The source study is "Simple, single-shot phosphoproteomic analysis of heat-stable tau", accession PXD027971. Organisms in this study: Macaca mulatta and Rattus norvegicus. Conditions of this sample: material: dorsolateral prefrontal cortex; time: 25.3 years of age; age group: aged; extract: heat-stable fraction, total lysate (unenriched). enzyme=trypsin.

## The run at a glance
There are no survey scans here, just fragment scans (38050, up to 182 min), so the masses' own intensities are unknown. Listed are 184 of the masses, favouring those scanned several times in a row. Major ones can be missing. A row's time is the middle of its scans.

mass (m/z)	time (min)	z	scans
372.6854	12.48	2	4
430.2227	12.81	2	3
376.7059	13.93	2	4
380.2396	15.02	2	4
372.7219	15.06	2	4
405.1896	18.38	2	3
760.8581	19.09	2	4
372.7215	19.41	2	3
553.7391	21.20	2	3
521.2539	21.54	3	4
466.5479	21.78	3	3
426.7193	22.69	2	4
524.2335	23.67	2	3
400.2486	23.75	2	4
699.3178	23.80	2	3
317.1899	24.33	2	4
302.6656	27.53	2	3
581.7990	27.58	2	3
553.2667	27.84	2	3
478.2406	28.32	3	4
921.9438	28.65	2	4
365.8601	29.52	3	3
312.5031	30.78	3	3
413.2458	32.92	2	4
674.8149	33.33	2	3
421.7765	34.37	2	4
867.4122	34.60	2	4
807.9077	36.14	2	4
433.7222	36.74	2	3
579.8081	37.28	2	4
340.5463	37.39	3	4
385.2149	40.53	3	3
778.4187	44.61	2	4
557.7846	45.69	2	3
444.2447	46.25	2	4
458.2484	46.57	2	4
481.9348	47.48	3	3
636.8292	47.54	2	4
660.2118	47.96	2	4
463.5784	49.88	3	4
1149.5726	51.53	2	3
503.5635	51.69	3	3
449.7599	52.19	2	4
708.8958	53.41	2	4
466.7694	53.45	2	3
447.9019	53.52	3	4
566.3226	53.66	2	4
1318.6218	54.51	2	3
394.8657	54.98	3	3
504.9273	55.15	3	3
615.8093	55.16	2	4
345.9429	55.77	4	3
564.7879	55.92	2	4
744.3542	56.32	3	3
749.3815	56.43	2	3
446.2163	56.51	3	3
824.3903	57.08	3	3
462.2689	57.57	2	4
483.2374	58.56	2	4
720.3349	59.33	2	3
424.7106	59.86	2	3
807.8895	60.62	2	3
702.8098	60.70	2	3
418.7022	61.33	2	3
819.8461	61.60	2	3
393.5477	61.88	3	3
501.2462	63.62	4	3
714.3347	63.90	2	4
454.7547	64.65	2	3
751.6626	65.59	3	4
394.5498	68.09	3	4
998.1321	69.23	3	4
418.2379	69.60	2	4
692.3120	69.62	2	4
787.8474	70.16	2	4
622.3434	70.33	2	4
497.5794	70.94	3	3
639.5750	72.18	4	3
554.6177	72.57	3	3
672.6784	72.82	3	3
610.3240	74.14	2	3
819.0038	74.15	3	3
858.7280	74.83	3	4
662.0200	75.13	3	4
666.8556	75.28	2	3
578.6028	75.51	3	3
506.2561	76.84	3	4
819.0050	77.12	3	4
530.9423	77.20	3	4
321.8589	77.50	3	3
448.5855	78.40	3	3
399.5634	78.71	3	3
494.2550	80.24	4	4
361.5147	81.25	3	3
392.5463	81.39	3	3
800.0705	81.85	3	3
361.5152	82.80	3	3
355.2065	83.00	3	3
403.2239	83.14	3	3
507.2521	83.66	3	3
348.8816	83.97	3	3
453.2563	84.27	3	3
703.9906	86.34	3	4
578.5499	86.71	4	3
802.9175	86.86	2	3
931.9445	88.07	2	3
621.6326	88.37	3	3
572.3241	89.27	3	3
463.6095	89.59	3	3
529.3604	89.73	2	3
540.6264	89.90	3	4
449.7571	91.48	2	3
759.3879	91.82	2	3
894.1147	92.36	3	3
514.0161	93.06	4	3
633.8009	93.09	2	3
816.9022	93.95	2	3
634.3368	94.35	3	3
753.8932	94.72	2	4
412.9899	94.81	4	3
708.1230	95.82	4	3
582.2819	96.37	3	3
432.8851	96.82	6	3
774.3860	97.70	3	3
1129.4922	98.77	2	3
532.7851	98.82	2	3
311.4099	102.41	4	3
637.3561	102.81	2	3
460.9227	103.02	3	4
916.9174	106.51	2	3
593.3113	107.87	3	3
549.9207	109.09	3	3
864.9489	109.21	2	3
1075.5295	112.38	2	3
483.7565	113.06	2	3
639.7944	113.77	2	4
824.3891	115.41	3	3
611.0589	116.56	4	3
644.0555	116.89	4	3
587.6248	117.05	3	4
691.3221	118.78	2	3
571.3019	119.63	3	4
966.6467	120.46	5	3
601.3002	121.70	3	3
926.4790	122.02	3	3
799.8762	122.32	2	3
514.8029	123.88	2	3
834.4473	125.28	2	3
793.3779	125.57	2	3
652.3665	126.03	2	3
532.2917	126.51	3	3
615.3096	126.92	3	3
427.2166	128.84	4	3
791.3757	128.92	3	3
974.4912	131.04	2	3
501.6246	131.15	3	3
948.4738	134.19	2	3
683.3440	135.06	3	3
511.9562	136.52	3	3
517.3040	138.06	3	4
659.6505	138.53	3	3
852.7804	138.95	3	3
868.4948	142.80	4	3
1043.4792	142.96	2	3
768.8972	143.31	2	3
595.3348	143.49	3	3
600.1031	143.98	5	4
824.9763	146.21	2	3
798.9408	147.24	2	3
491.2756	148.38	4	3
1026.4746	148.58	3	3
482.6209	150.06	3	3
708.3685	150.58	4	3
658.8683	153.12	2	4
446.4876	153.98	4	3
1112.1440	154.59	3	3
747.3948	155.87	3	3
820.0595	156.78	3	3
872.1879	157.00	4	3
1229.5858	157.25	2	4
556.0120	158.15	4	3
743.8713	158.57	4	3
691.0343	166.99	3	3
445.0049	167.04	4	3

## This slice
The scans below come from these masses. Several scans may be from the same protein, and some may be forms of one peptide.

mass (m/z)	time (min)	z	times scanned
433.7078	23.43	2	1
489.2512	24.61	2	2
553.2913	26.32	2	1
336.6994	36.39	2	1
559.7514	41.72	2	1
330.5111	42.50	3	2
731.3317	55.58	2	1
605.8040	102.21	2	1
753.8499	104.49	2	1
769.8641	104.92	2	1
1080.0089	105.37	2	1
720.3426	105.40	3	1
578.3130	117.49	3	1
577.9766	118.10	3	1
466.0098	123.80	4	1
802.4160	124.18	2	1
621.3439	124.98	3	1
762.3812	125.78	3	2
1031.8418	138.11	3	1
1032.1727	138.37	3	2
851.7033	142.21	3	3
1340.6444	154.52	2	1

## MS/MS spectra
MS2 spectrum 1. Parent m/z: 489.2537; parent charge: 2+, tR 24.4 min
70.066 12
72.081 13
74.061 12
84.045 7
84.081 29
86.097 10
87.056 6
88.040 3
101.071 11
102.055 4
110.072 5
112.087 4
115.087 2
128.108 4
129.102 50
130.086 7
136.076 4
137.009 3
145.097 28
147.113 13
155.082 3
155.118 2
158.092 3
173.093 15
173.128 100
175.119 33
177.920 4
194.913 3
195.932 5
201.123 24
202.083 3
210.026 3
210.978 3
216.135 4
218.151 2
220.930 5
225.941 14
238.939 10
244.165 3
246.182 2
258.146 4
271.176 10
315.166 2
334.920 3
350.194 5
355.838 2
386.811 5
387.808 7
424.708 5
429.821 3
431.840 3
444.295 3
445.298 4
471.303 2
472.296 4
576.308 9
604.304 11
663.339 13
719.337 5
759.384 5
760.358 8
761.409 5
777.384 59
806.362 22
Proposed sequence: TVNSSTNVR, probability 0.98
Peak assignments:
y1	175.119
y5	576.308
y6	663.339
y7	777.384
b2	201.123
b3	315.166
y1-NH3	158.092
y7-NH3	760.358
a1	74.061
a2	173.128
int(NS)	202.083
imm V	72.081
imm N	87.056
imm R-NH3	112.087

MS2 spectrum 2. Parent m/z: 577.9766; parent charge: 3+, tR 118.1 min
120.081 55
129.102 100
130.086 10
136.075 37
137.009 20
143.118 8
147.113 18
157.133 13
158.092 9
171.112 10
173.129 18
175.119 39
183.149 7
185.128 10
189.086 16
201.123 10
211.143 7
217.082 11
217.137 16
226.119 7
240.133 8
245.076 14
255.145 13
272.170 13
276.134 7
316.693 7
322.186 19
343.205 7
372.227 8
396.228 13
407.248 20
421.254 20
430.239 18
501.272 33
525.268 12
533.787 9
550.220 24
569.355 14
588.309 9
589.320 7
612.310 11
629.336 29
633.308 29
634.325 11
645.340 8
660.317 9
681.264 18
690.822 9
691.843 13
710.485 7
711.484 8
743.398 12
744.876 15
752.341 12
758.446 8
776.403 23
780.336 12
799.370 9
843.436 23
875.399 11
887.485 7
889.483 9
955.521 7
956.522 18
Proposed sequence: KFTPNPSAIFQASAPR, probability 0.99
Peak assignments:
y1	175.119
y2	272.170
y3	343.205
y4	430.239
y5	501.272
y6	629.336
y7	776.403
y8	889.483
b5	588.309
b8	843.436
b9	956.522
y1-NH3	158.092
y2-NH3	255.145
y6-NH3	612.310
imm F	120.081

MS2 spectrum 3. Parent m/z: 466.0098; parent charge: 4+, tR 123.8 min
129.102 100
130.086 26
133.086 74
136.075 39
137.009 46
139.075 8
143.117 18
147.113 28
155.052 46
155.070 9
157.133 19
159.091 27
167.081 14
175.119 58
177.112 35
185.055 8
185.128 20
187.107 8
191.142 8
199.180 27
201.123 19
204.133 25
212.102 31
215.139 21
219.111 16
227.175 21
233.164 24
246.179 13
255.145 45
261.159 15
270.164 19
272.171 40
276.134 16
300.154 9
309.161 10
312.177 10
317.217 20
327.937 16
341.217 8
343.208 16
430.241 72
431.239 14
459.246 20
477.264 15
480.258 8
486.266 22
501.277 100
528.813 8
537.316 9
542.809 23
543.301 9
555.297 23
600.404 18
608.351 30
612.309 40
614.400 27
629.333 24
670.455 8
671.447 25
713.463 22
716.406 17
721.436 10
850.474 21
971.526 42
Proposed sequence: KKFTPNPSAIFQASAPR with an M+1 precursor, probability 0.99
Peak assignments:
y1	175.119
y2	272.171
y3	343.208
y4	430.241
y5	501.277
y6	629.333
b2^2	129.102
b6	716.406
b9	971.526
b9^2	486.266
b10^2	542.809
y2-NH3	255.145
y6-NH3	612.309
b9-H2O^2	477.264

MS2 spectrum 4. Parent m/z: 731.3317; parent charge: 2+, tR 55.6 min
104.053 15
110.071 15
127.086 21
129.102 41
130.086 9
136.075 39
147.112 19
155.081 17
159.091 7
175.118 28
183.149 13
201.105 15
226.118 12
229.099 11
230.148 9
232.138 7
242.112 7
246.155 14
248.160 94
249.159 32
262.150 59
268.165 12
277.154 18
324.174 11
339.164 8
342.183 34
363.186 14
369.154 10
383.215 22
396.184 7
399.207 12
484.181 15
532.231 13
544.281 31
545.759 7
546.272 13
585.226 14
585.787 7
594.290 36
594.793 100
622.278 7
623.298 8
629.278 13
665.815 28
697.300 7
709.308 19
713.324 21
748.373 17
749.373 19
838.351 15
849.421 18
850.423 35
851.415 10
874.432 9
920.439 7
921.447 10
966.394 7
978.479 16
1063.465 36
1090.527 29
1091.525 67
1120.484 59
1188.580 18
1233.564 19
Proposed sequence: MPLGPQESSASDSR, probability 0.90
Peak assignments:
y1	175.118
y2	262.150
y6	622.278
y7	709.308
y8	838.351
y10	1063.465
y10^2	532.231
y11	1120.484
y12	1233.564
y13^2	665.815
b2	229.099
b3	342.183
b4	399.207
b3-H2O	324.174
a2	201.105
int(PLG)	268.165
imm M	104.053

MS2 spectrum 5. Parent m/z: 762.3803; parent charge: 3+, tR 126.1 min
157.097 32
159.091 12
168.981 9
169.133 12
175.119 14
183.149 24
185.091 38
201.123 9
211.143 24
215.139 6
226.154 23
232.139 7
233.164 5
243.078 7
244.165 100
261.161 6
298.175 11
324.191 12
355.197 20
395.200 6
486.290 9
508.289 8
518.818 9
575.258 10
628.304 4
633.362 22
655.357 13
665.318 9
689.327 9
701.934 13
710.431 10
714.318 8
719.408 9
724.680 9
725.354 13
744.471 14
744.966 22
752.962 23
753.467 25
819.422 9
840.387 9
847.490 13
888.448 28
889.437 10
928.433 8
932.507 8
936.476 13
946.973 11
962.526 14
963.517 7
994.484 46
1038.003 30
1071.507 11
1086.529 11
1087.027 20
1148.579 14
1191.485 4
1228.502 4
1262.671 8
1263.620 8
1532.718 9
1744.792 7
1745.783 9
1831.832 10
Proposed sequence: LPSPDIRQDDGEDTLFLEPK, probability 0.99
Peak assignments:
y2	244.165
y4	486.290
y5	633.362
y7	847.490
y8	962.526
y10	1148.579
y11	1263.620
y15^2	888.448
y17^2	994.484
y18^2	1038.003
y19^2	1086.529
b2	211.143
b3	298.175
y2-H2O	226.154
y3-H2O	355.197
a2	183.149
int(PDIRQD)	725.354
y19^2+i	1087.027

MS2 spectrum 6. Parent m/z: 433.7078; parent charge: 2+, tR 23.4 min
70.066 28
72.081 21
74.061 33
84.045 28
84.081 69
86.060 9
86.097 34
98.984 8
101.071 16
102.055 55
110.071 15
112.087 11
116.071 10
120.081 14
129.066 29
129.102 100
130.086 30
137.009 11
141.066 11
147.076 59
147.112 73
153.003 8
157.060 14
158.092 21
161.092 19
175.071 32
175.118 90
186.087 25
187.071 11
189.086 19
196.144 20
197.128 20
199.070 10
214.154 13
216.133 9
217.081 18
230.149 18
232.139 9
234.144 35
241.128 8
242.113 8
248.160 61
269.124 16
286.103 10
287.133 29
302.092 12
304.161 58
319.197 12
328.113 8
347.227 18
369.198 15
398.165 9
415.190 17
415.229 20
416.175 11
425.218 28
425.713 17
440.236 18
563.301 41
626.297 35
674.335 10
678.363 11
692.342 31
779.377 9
Proposed sequence: SSESELSK, probability 0.99
Peak assignments:
y1	147.112
y2	234.144
y3	347.227
y5	563.301
y6	692.342
y7	779.377
b2	175.071
y1-H2O	129.102
y1-NH3	130.086
y2-H2O	216.133
y6-H2O	674.335
b2-H2O	157.060
b3-H2O	286.103
a2	147.076
imm E-H2O	84.045
imm K-NH3	84.081
imm L/I	86.097
imm E	102.055

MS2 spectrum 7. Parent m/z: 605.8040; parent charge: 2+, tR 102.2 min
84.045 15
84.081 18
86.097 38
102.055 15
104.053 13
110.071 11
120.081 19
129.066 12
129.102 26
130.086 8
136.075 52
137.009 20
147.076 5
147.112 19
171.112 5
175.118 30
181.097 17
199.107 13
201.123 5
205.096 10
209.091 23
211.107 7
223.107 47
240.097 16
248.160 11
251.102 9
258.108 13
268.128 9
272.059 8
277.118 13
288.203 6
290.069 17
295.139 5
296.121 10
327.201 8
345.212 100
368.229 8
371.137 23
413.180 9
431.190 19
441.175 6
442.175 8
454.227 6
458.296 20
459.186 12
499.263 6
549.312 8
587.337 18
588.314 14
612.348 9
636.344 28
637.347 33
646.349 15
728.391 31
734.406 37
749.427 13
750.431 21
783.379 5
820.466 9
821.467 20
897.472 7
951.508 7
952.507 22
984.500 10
Proposed sequence: EPSYFEIPTK, probability 0.99
Peak assignments:
y1	147.112
y2	248.160
y3	345.212
y4	458.296
y5	587.337
y6	734.406
y7	897.472
y8	984.500
y1-H2O	129.102
y1-NH3	130.086
y3-H2O	327.201
b2-H2O	209.091
b3-H2O	296.121
b4-H2O	459.186
a1	102.055
a2	199.107
imm E-H2O	84.045
imm K-NH3	84.081
imm L/I	86.097
imm F	120.081
imm Y	136.075
Apparently also in the isolation window: EQMAISGGFIR, charge 2, m/z 604.81; its peaks: y1 175.118, b2 258.108, y2 288.203, y5 549.312, y6 636.344, y7 749.427, y8 820.466, y9 951.508

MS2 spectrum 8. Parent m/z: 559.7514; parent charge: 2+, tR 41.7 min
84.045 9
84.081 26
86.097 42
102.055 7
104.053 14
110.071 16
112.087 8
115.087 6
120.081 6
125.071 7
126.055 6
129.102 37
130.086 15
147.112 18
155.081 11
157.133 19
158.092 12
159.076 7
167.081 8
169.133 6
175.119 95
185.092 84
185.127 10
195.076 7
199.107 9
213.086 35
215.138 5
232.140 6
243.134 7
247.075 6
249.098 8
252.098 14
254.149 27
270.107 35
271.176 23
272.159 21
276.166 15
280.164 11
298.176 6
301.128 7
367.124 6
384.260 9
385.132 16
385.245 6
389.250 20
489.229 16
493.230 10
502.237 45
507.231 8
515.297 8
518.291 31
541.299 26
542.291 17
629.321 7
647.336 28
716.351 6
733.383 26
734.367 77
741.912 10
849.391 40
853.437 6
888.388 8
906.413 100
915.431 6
Proposed sequence: DPGDSEELTR, probability 0.99
Peak assignments:
y1	175.119
y2	276.166
y3	389.250
y4	518.291
y5	647.336
y6	734.367
y7	849.391
y8	906.413
y9^2	502.237
b2	213.086
b3	270.107
b4	385.132
y1-NH3	158.092
y5-H2O	629.321
y6-H2O	716.351
y9-H2O^2	493.230
b2-H2O	195.076
b3-H2O	252.098
b4-H2O	367.124
a2	185.092
int(PG)	155.081
int(LT)	215.138
int(EL)	243.134
imm E-H2O	84.045
imm L/I	86.097
imm E	102.055
imm R-NH3	112.087

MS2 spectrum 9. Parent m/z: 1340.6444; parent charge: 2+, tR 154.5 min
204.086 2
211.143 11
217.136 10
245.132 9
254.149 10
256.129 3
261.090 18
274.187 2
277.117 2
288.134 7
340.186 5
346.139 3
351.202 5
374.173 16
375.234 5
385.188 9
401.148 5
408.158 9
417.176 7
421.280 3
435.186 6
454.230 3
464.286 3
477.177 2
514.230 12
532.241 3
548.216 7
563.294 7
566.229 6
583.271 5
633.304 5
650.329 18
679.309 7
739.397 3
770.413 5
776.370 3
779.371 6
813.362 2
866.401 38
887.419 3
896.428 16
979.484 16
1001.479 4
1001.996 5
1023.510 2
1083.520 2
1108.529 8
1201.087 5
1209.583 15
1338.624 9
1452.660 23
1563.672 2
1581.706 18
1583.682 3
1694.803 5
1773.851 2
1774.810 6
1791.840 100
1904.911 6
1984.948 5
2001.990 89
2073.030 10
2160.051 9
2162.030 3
Proposed sequence: IMEFSAPLPLENETEISESGMTVR, probability 0.99
Peak assignments:
y2	274.187
y3	375.234
y5	563.294
y6	650.329
y7	779.371
y8	866.401
y9	979.484
y10	1108.529
y11	1209.583
y12	1338.624
y13	1452.660
y14	1581.706
y15	1694.803
y16	1791.840
y16^2	896.428
y17	1904.911
y18	2001.990
y18^2	1001.479
y19	2073.030
y20	2160.051
b2	245.132
b3	374.173
b6	679.309
b7	776.370
y6-NH3	633.304
y14-H2O	1563.672
y16-H2O	1773.851
y16-NH3	1774.810
y16-H2O^2	887.419
y18-NH3	1984.948
a2	217.136
int(PL)	211.143
int(SAP)	256.129
int(ME)	261.090
int(EF)	277.117
int(PLE)	340.186
int(MEF)	408.158
int(PLPL)	421.280
int(EFSA)	435.186
int(PLEN)	454.230
int(PLENE)	583.271

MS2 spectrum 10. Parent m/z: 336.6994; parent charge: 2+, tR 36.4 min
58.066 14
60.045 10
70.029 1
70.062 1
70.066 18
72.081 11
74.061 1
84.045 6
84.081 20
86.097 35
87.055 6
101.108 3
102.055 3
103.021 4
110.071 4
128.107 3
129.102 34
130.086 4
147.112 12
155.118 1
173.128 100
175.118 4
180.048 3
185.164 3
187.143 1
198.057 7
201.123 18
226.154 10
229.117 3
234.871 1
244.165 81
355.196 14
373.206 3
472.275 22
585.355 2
Proposed sequence: none found

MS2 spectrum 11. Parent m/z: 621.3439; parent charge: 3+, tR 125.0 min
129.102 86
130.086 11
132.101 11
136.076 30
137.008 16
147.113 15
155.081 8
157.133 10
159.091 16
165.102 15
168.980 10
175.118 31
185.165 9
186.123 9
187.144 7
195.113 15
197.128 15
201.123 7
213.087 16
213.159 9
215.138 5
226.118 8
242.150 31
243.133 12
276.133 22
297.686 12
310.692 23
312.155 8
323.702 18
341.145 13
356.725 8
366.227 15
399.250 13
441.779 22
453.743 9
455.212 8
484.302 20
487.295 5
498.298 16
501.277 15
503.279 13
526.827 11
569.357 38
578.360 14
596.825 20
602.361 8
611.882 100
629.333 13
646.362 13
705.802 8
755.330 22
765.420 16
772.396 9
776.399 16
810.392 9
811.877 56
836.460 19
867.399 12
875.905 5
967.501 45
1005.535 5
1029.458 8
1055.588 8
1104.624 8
Proposed sequence: KKFTPNPSAIFQASAPR with an M+2 precursor, probability 0.90
Peak assignments:
y1	175.118
y5	501.277
y6	629.333
y7	776.399
b2^2	129.102
b5	602.361
b4-H2O	487.295

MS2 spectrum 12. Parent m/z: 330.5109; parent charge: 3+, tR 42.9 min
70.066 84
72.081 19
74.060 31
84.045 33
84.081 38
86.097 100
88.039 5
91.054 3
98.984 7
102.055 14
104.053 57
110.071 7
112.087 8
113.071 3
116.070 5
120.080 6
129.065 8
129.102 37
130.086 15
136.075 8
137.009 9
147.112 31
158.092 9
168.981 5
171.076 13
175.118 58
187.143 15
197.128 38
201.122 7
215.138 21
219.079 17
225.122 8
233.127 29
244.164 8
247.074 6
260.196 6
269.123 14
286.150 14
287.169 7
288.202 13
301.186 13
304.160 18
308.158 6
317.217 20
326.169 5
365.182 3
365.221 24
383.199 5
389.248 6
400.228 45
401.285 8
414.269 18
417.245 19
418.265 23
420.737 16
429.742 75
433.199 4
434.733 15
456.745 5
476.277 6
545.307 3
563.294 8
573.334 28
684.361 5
Proposed sequence: MERPSTLR, probability 0.99
Peak assignments:
y1	175.118
y2	288.202
y3	389.248
y4	476.277
y5	573.334
y5^2	287.169
y6^2	365.221
y7^2	429.742
y1-NH3	158.092
y7-H2O^2	420.737
int(TL-CO)	187.143
int(TL-H2O)	197.128
int(TL)	215.138
int(ER)	286.150
int(ERP)	383.199
imm P	70.066
imm T	74.060
imm E-H2O	84.045
imm L/I	86.097
imm E	102.055
imm M	104.053
imm R-NH3	112.087

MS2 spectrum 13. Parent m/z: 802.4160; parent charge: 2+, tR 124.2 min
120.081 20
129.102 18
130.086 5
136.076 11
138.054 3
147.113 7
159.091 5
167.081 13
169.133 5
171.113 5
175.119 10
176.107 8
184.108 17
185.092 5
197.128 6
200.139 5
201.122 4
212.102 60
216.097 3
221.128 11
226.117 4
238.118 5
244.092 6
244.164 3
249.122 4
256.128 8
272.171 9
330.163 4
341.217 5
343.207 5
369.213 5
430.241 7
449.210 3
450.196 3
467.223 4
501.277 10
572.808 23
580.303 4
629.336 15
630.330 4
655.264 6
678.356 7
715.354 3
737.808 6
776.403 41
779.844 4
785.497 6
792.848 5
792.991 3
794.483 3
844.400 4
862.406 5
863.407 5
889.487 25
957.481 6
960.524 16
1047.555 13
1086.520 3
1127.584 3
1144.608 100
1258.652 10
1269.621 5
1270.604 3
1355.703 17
Compared with scan 2, this peptide measures about 128.09 Da lighter. Shared peaks include scan 2's y1, y2, y3, y4, y5, y6, y7 and y8.
Proposed sequence: FTPNPSAIFQASAPR, probability 0.99
Peak assignments:
y1	175.119
y2	272.171
y3	343.207
y4	430.241
y5	501.277
y6	629.336
y7	776.403
y8	889.487
y9	960.524
y10	1047.555
y11	1144.608
y11^2	572.808
y12	1258.652
y13	1355.703
y13^2	678.356
b2	249.122
y11-NH3	1127.584
b9-H2O	957.481
b10-NH3	1086.520
a2	221.128
int(PS-H2O)	167.081
int(PN-CO)	184.108
int(PS)	185.092
int(PN)	212.102
int(PSA-H2O)	238.118
int(PSA)	256.128
int(PSAI)	369.213
int(PNPSA)	467.223
imm F	120.081

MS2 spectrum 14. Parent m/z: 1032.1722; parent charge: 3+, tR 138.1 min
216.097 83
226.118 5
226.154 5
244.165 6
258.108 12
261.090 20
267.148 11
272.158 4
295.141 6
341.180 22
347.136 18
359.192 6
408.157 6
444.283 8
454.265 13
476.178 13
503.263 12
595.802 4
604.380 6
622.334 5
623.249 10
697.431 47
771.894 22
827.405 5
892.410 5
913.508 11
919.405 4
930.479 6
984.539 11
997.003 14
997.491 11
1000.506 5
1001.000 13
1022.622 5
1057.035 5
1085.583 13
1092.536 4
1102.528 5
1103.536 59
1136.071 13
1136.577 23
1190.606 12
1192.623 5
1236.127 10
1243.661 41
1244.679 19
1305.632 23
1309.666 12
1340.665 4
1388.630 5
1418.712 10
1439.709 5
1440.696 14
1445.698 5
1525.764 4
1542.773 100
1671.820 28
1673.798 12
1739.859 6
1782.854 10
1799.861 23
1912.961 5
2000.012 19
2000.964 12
Proposed sequence: SQMEFSISALSIQEPSN(deam)GTTASEPRPLSK with an M+1 precursor, probability 0.90
Peak assignments:
y4	444.283
y6	697.431
y8	913.508
y9	984.539
y10	1085.583
y12	1243.661
y12^2	622.334
y14	1445.698
y15	1542.773
y15^2	771.894
y16	1671.820
y17	1799.861
y18	1912.961
y19	2000.012
y19^2	1000.506
y20^2	1057.035
y22^2	1136.071
y23^2	1192.623
y24^2	1236.127
y25^2	1309.666
y27^2	1439.709
b2	216.097
b3	347.136
b4	476.178
b5	623.249
y13-H2O	1340.665
y15-NH3	1525.764
y16-H2O^2	827.405
y17-NH3	1782.854
int(QE)	258.108
int(ME)	261.090
int(ISA)	272.158
int(SISA)	359.192
int(MEF)	408.157
y19^2+i	1001.000
y22^2+i	1136.577

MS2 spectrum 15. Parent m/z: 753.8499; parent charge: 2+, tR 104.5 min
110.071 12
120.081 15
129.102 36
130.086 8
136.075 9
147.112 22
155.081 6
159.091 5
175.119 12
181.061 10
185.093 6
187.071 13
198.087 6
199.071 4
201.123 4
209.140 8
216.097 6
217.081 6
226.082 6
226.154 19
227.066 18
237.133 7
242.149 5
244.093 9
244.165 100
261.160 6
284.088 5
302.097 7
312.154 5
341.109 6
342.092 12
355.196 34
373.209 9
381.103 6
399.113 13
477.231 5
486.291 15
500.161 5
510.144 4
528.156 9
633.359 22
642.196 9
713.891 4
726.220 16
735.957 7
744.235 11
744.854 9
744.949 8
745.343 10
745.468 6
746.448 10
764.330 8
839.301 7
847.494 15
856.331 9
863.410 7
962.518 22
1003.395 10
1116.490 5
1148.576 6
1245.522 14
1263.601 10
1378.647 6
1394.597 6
Relative to scan 5, this peptide measures about 778.43 Da lighter. Recurring here: that scan's y2, y4, y5, y7, y8, y10 and y11.
Proposed sequence: QDDGEDTLFLEPK, probability 0.99
Peak assignments:
y1	147.112
y2	244.165
y3	373.209
y4	486.291
y5	633.359
y6	746.448
y7	847.494
y8	962.518
y10	1148.576
y11	1263.601
y12	1378.647
b2	244.093
y1-H2O	129.102
y1-NH3	130.086
y2-H2O	226.154
y3-H2O	355.196
b2-H2O	226.082
b2-NH3	227.066
b3-H2O	341.109
b3-NH3	342.092
b4-NH3	399.113
b5-NH3	528.156
b6-H2O	642.196
b7-NH3	744.235
b8-H2O	856.331
b9-H2O	1003.395
b10-H2O	1116.490
b11-H2O	1245.522
a2	216.097
p-H2O^2	744.854
p-NH3^2	745.343
int(GE)	187.071
int(DT-H2O)	199.071
int(DT)	217.081
int(LF)	261.160
int(DGE-H2O)	284.088
int(DGE)	302.097
int(DTLF)	477.231
imm F	120.081

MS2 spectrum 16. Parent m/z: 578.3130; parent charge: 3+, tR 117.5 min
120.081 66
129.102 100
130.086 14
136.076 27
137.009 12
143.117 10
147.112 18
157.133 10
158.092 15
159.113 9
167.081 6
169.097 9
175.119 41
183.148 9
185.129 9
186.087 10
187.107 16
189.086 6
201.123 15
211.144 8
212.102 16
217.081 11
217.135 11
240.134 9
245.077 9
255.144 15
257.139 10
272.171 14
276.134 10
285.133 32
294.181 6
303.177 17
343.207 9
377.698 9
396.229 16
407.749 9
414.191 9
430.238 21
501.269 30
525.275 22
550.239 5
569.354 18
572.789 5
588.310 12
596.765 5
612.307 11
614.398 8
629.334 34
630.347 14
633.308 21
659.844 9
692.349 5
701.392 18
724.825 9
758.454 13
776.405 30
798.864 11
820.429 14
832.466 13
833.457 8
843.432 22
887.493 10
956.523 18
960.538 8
Proposed sequence: KFTPNPSAIFQASAPR with an M+1 precursor, probability 0.99
Peak assignments:
y1	175.119
y2	272.171
y3	343.207
y4	430.238
y5	501.269
y6	629.334
y7	776.405
b5	588.310
b8	843.432
b9	956.523
y1-NH3	158.092
y2-NH3	255.144
y6-NH3	612.307
b7-H2O^2	377.698
imm F	120.081

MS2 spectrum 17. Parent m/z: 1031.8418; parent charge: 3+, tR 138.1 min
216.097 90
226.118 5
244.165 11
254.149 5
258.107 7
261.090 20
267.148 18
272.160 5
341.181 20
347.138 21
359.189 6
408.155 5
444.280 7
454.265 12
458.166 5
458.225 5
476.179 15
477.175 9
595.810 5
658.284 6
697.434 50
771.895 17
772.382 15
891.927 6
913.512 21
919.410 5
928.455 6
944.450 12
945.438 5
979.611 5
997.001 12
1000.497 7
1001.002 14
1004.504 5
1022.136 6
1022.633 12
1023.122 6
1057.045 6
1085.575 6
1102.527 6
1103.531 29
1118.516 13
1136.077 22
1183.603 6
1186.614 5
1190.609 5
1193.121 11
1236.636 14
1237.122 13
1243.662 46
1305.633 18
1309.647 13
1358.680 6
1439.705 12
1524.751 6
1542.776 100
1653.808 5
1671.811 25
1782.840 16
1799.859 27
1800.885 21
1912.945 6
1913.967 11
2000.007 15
Proposed sequence: SQMEFSISALSIQEPSN(deam)GTTASEPRPLSK, probability 0.99
Peak assignments:
y4	444.280
y6	697.434
y8	913.512
y10	1085.575
y12	1243.662
y13	1358.680
y15	1542.776
y15^2	771.895
y16	1671.811
y17	1799.859
y18	1912.945
y19	2000.007
y19^2	1000.497
y20^2	1057.045
y22^2	1136.077
y25^2	1309.647
y27^2	1439.705
b2	216.097
b3	347.138
b4	476.179
y15-H2O	1524.751
y16-H2O	1653.808
y17-NH3	1782.840
y17-NH3^2	891.927
y23-H2O^2	1183.603
b4-H2O	458.166
int(ISA-H2O)	254.149
int(QE)	258.107
int(ME)	261.090
int(ISA)	272.160
int(SISA)	359.189
int(MEF)	408.155
int(SIQE)	458.225
y19^2+i	1001.002

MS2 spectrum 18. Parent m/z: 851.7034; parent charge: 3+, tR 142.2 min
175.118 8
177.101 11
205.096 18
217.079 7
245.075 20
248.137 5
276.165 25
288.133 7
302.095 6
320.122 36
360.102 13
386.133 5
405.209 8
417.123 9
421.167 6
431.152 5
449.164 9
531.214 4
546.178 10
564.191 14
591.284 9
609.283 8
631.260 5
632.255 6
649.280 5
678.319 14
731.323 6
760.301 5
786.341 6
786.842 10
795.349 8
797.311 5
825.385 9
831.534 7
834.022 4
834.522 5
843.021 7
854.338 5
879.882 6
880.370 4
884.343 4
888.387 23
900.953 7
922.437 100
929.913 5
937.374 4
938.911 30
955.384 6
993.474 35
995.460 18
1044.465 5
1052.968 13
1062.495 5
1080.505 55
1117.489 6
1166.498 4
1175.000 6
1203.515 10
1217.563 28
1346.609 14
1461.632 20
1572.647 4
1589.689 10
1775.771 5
Proposed sequence: FGDEDLTWQDEHSAPFSWETR, probability 0.85; FGDEDITWQDEHSAPFSWETR, probability 0.10
I/L variants: identical fragment masses.
Peak assignments for the leading candidate:
y1	175.118
y2	276.165
y3	405.209
y4	591.284
y5	678.319
y6	825.385
y7	922.437
y8	993.474
y9	1080.505
y10	1217.563
y10^2	609.283
y11	1346.609
y12	1461.632
y12^2	731.323
y13	1589.689
y13^2	795.349
y14	1775.771
y14^2	888.387
y15^2	938.911
y16^2	995.460
y17^2	1052.968
y18^2	1117.489
y19^2	1175.000
y20^2	1203.515
b2	205.096
b3	320.122
b4	449.164
b5	564.191
y9-H2O	1062.495
y13-H2O^2	786.341
y13-NH3^2	786.842
y14-NH3^2	879.882
y15-H2O^2	929.913
y19-NH3^2	1166.498
b4-H2O	431.152
b5-H2O	546.178
a2	177.101
a4	421.167
int(DE-CO)	217.079
int(DE)	245.075
int(TW)	288.133
int(GDE)	302.095
int(DED)	360.102
int(GDED)	417.123
int(TWQD)	531.214

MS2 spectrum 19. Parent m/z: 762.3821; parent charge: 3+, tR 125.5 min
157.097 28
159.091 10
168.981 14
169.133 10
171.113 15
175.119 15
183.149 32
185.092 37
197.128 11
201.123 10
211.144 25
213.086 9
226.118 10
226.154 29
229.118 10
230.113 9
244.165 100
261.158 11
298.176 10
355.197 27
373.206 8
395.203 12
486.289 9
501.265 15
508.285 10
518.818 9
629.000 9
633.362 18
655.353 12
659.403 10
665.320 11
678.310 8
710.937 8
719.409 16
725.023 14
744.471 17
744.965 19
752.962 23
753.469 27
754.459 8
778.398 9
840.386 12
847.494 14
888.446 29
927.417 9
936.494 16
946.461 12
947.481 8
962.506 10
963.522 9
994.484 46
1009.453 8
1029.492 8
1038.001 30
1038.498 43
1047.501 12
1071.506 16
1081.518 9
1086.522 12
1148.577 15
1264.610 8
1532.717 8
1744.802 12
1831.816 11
Same precursor as scan 5. The peaks in common include scan 5's y5, y7, y8, y10, y15^2, y17^2, y18^2 and y19^2.
Proposed sequence: LPSPDIRQDDGEDTLFLEPK, probability 0.99
Peak assignments:
y2	244.165
y3	373.206
y4	486.289
y5	633.362
y7	847.494
y8	962.506
y10	1148.577
y15^2	888.446
y17^2	994.484
y18^2	1038.001
y19^2	1086.522
b2	211.144
b3	298.176
y2-H2O	226.154
y3-H2O	355.197
y18-NH3^2	1029.492
a2	183.149
y18^2+i	1038.498

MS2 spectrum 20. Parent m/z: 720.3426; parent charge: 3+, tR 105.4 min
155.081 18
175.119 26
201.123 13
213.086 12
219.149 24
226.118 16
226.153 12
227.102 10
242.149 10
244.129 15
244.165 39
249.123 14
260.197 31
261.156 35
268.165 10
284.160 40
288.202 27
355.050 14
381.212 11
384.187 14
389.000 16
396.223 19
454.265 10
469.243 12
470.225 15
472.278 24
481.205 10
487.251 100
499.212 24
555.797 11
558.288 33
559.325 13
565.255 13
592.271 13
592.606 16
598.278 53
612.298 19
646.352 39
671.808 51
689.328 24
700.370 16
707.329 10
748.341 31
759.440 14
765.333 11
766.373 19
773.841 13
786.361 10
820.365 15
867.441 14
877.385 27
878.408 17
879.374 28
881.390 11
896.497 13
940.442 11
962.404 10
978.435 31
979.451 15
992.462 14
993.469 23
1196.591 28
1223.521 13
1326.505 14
Proposed sequence: SSPGTQDLPGIQTGMMAPENK, probability 0.90
Peak assignments:
y2	261.156
y4	487.251
y4^2	244.129
y5	558.288
y6	689.328
y7	820.365
y8	877.385
y9	978.435
b8	786.361
b10	940.442
y4-H2O	469.243
y4-NH3	470.225
y9-NH3^2	481.205
int(LPG)	268.165
int(PGTQ)	384.187
int(PGIQ)	396.223
int(PGTQD)	499.212
int(PGTQDL)	612.298

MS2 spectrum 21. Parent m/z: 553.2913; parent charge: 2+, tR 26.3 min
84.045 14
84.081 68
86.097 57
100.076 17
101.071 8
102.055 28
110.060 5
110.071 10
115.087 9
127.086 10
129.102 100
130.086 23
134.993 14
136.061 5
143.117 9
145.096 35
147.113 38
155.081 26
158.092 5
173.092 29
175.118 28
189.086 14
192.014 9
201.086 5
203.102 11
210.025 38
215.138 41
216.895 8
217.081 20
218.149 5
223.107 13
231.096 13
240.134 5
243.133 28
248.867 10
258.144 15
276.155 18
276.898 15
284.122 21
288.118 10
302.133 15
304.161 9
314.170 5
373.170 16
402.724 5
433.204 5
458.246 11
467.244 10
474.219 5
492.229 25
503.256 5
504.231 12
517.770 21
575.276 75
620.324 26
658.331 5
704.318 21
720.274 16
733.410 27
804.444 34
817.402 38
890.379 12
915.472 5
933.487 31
Proposed sequence: ATEALKSEEK, probability 0.99
Peak assignments:
y1	147.113
y2	276.155
y4	492.229
y5	620.324
y6	733.410
y7	804.444
y7^2	402.724
y8	933.487
y8^2	467.244
y9^2	517.770
b2	173.092
b3	302.133
b4	373.170
y1-H2O	129.102
y1-NH3	130.086
y2-H2O	258.144
y4-H2O	474.219
y8-H2O	915.472
y8-H2O^2	458.246
b2-H2O	155.081
b3-H2O	284.122
a2	145.096
int(EAL)	314.170
imm E-H2O	84.045
imm K-NH3	84.081
imm L/I	86.097
imm E	102.055

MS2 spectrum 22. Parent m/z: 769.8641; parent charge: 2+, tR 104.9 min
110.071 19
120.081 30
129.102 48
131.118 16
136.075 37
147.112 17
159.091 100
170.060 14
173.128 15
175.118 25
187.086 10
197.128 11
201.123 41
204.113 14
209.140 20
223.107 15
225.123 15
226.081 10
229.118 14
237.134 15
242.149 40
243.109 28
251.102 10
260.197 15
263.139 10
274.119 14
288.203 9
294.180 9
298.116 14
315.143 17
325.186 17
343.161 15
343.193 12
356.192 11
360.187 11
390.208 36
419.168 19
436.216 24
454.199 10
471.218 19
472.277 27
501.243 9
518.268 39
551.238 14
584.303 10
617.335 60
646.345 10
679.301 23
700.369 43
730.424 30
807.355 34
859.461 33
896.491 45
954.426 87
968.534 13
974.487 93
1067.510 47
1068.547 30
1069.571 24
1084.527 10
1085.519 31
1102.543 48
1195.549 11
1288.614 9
Proposed sequence: YSWQDEIVQGTGR, probability 0.99
Peak assignments:
y1	175.118
y4	390.208
y5	518.268
y6	617.335
y7	730.424
y8	859.461
y9	974.487
y10	1102.543
y11	1288.614
b2	251.102
y5-NH3	501.243
y10-H2O	1084.527
y10-NH3	1085.519
b3-H2O	419.168
a2	223.107
imm Y	136.075
imm W	159.091

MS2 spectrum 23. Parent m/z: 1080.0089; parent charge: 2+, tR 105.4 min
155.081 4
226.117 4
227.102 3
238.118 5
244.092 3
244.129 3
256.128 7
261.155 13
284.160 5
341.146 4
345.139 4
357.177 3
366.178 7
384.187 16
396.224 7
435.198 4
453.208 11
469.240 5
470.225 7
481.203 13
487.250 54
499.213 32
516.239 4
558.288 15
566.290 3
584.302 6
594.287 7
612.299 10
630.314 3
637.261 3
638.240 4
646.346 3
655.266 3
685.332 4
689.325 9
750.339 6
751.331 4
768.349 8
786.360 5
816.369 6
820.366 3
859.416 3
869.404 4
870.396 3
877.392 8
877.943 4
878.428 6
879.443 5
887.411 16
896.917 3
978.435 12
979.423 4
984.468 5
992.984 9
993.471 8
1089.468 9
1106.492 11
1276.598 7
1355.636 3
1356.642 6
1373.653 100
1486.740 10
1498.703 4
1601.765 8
Same neutral mass as scan 20, at another charge and at about the same time. The peaks in common include scan 20's b8, y2, y4, y5, y6, y7, y8 and y9.
Proposed sequence: SSPGTQDLPGIQTGMMAPENK, probability 0.99
Peak assignments:
y2	261.155
y4	487.250
y5	558.288
y6	689.325
y7	820.366
y8	877.392
y9	978.435
y10	1106.492
y12	1276.598
y13	1373.653
y14	1486.740
y15	1601.765
y19^2	992.984
b8	786.360
y4-H2O	469.240
y4-NH3	470.225
y10-NH3	1089.468
y13-H2O	1355.636
y19-NH3^2	984.468
b7-H2O	655.266
b8-H2O	768.349
a3	244.129
int(PG)	155.081
int(PE)	227.102
int(PGT-H2O)	238.118
int(QD)	244.092
int(PGT)	256.128
int(PEN)	341.146
int(TQD)	345.139
int(QDL)	357.177
int(PGTQ)	384.187
int(PGIQ)	396.224
int(PGTQD)	499.213
int(PGTQDL)	612.299

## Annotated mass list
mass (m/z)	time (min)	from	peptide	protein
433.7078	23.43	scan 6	SSESELSK	CEP170
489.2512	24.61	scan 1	TVNSSTNVR	SYNM
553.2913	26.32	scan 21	ATEALKSEEK	CEP170
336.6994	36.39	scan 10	unassigned	-
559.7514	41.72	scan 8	DPGDSEELTR	C1H1orf198
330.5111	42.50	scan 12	MERPSTLR	C1H1orf198
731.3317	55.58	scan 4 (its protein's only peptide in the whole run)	MPLGPQESSASDSR	Papilin (G7MYL5) (rests on one peptide)
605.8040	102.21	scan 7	EPSYFEIPTK	CEP170
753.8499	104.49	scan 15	QDDGEDTLFLEPK	C1H1orf198
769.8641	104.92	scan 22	YSWQDEIVQGTGR	SYNM
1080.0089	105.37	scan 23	SSPGTQDLPGIQTGMMAPENK	CEP170
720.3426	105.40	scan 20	SSPGTQDLPGIQTGMMAPENK	CEP170
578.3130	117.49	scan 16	KFTPNPSAIFQASAPR with an M+1 precursor	MAP6D1
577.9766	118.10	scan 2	KFTPNPSAIFQASAPR	MAP6D1
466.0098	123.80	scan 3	KKFTPNPSAIFQASAPR with an M+1 precursor	MAP6D1
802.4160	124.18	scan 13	FTPNPSAIFQASAPR	MAP6D1
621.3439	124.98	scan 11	KKFTPNPSAIFQASAPR with an M+2 precursor	MAP6D1
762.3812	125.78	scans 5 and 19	LPSPDIRQDDGEDTLFLEPK	C1H1orf198
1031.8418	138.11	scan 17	SQMEFSISALSIQEPSN(deam)GTTASEPRPLSK	C1H1orf198
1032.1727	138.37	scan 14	SQMEFSISALSIQEPSN(deam)GTTASEPRPLSK with an M+1 precursor	C1H1orf198
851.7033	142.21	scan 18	FGDEDLTWQDEHSAPFSWETR	C1H1orf198
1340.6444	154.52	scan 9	IMEFSAPLPLENETEISESGMTVR	CEP170

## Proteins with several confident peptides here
- Scans 1 and 22: 2 peptides of Synemin (SYNM, F7C3M5). These scans cover residues 418-426 and 863-875 of its 1565 residues.
- Scans 2, 3, 11, 13 and 16: 3 peptides of MAP6 domain-containing protein 1 (MAP6D1, H9FZZ6). These scans cover residues 179-195 of its 199 residues.
- Scans 5, 8, 12, 14, 15, 17, 18 and 19: 6 peptides of Chromosome 1 C1orf198 homolog (C1H1orf198, F6TLD1). These scans cover residues 84-93, 108-157, 242-249 and 287-306 of its 369 residues.
- Scans 6, 7, 9, 20, 21 and 23: 5 peptides of Centrosomal protein of 170 kDa (CEP170, H9G2K0). These scans cover residues 125-132, 154-163, 237-246, 312-332 and 603-626 of its 1594 residues.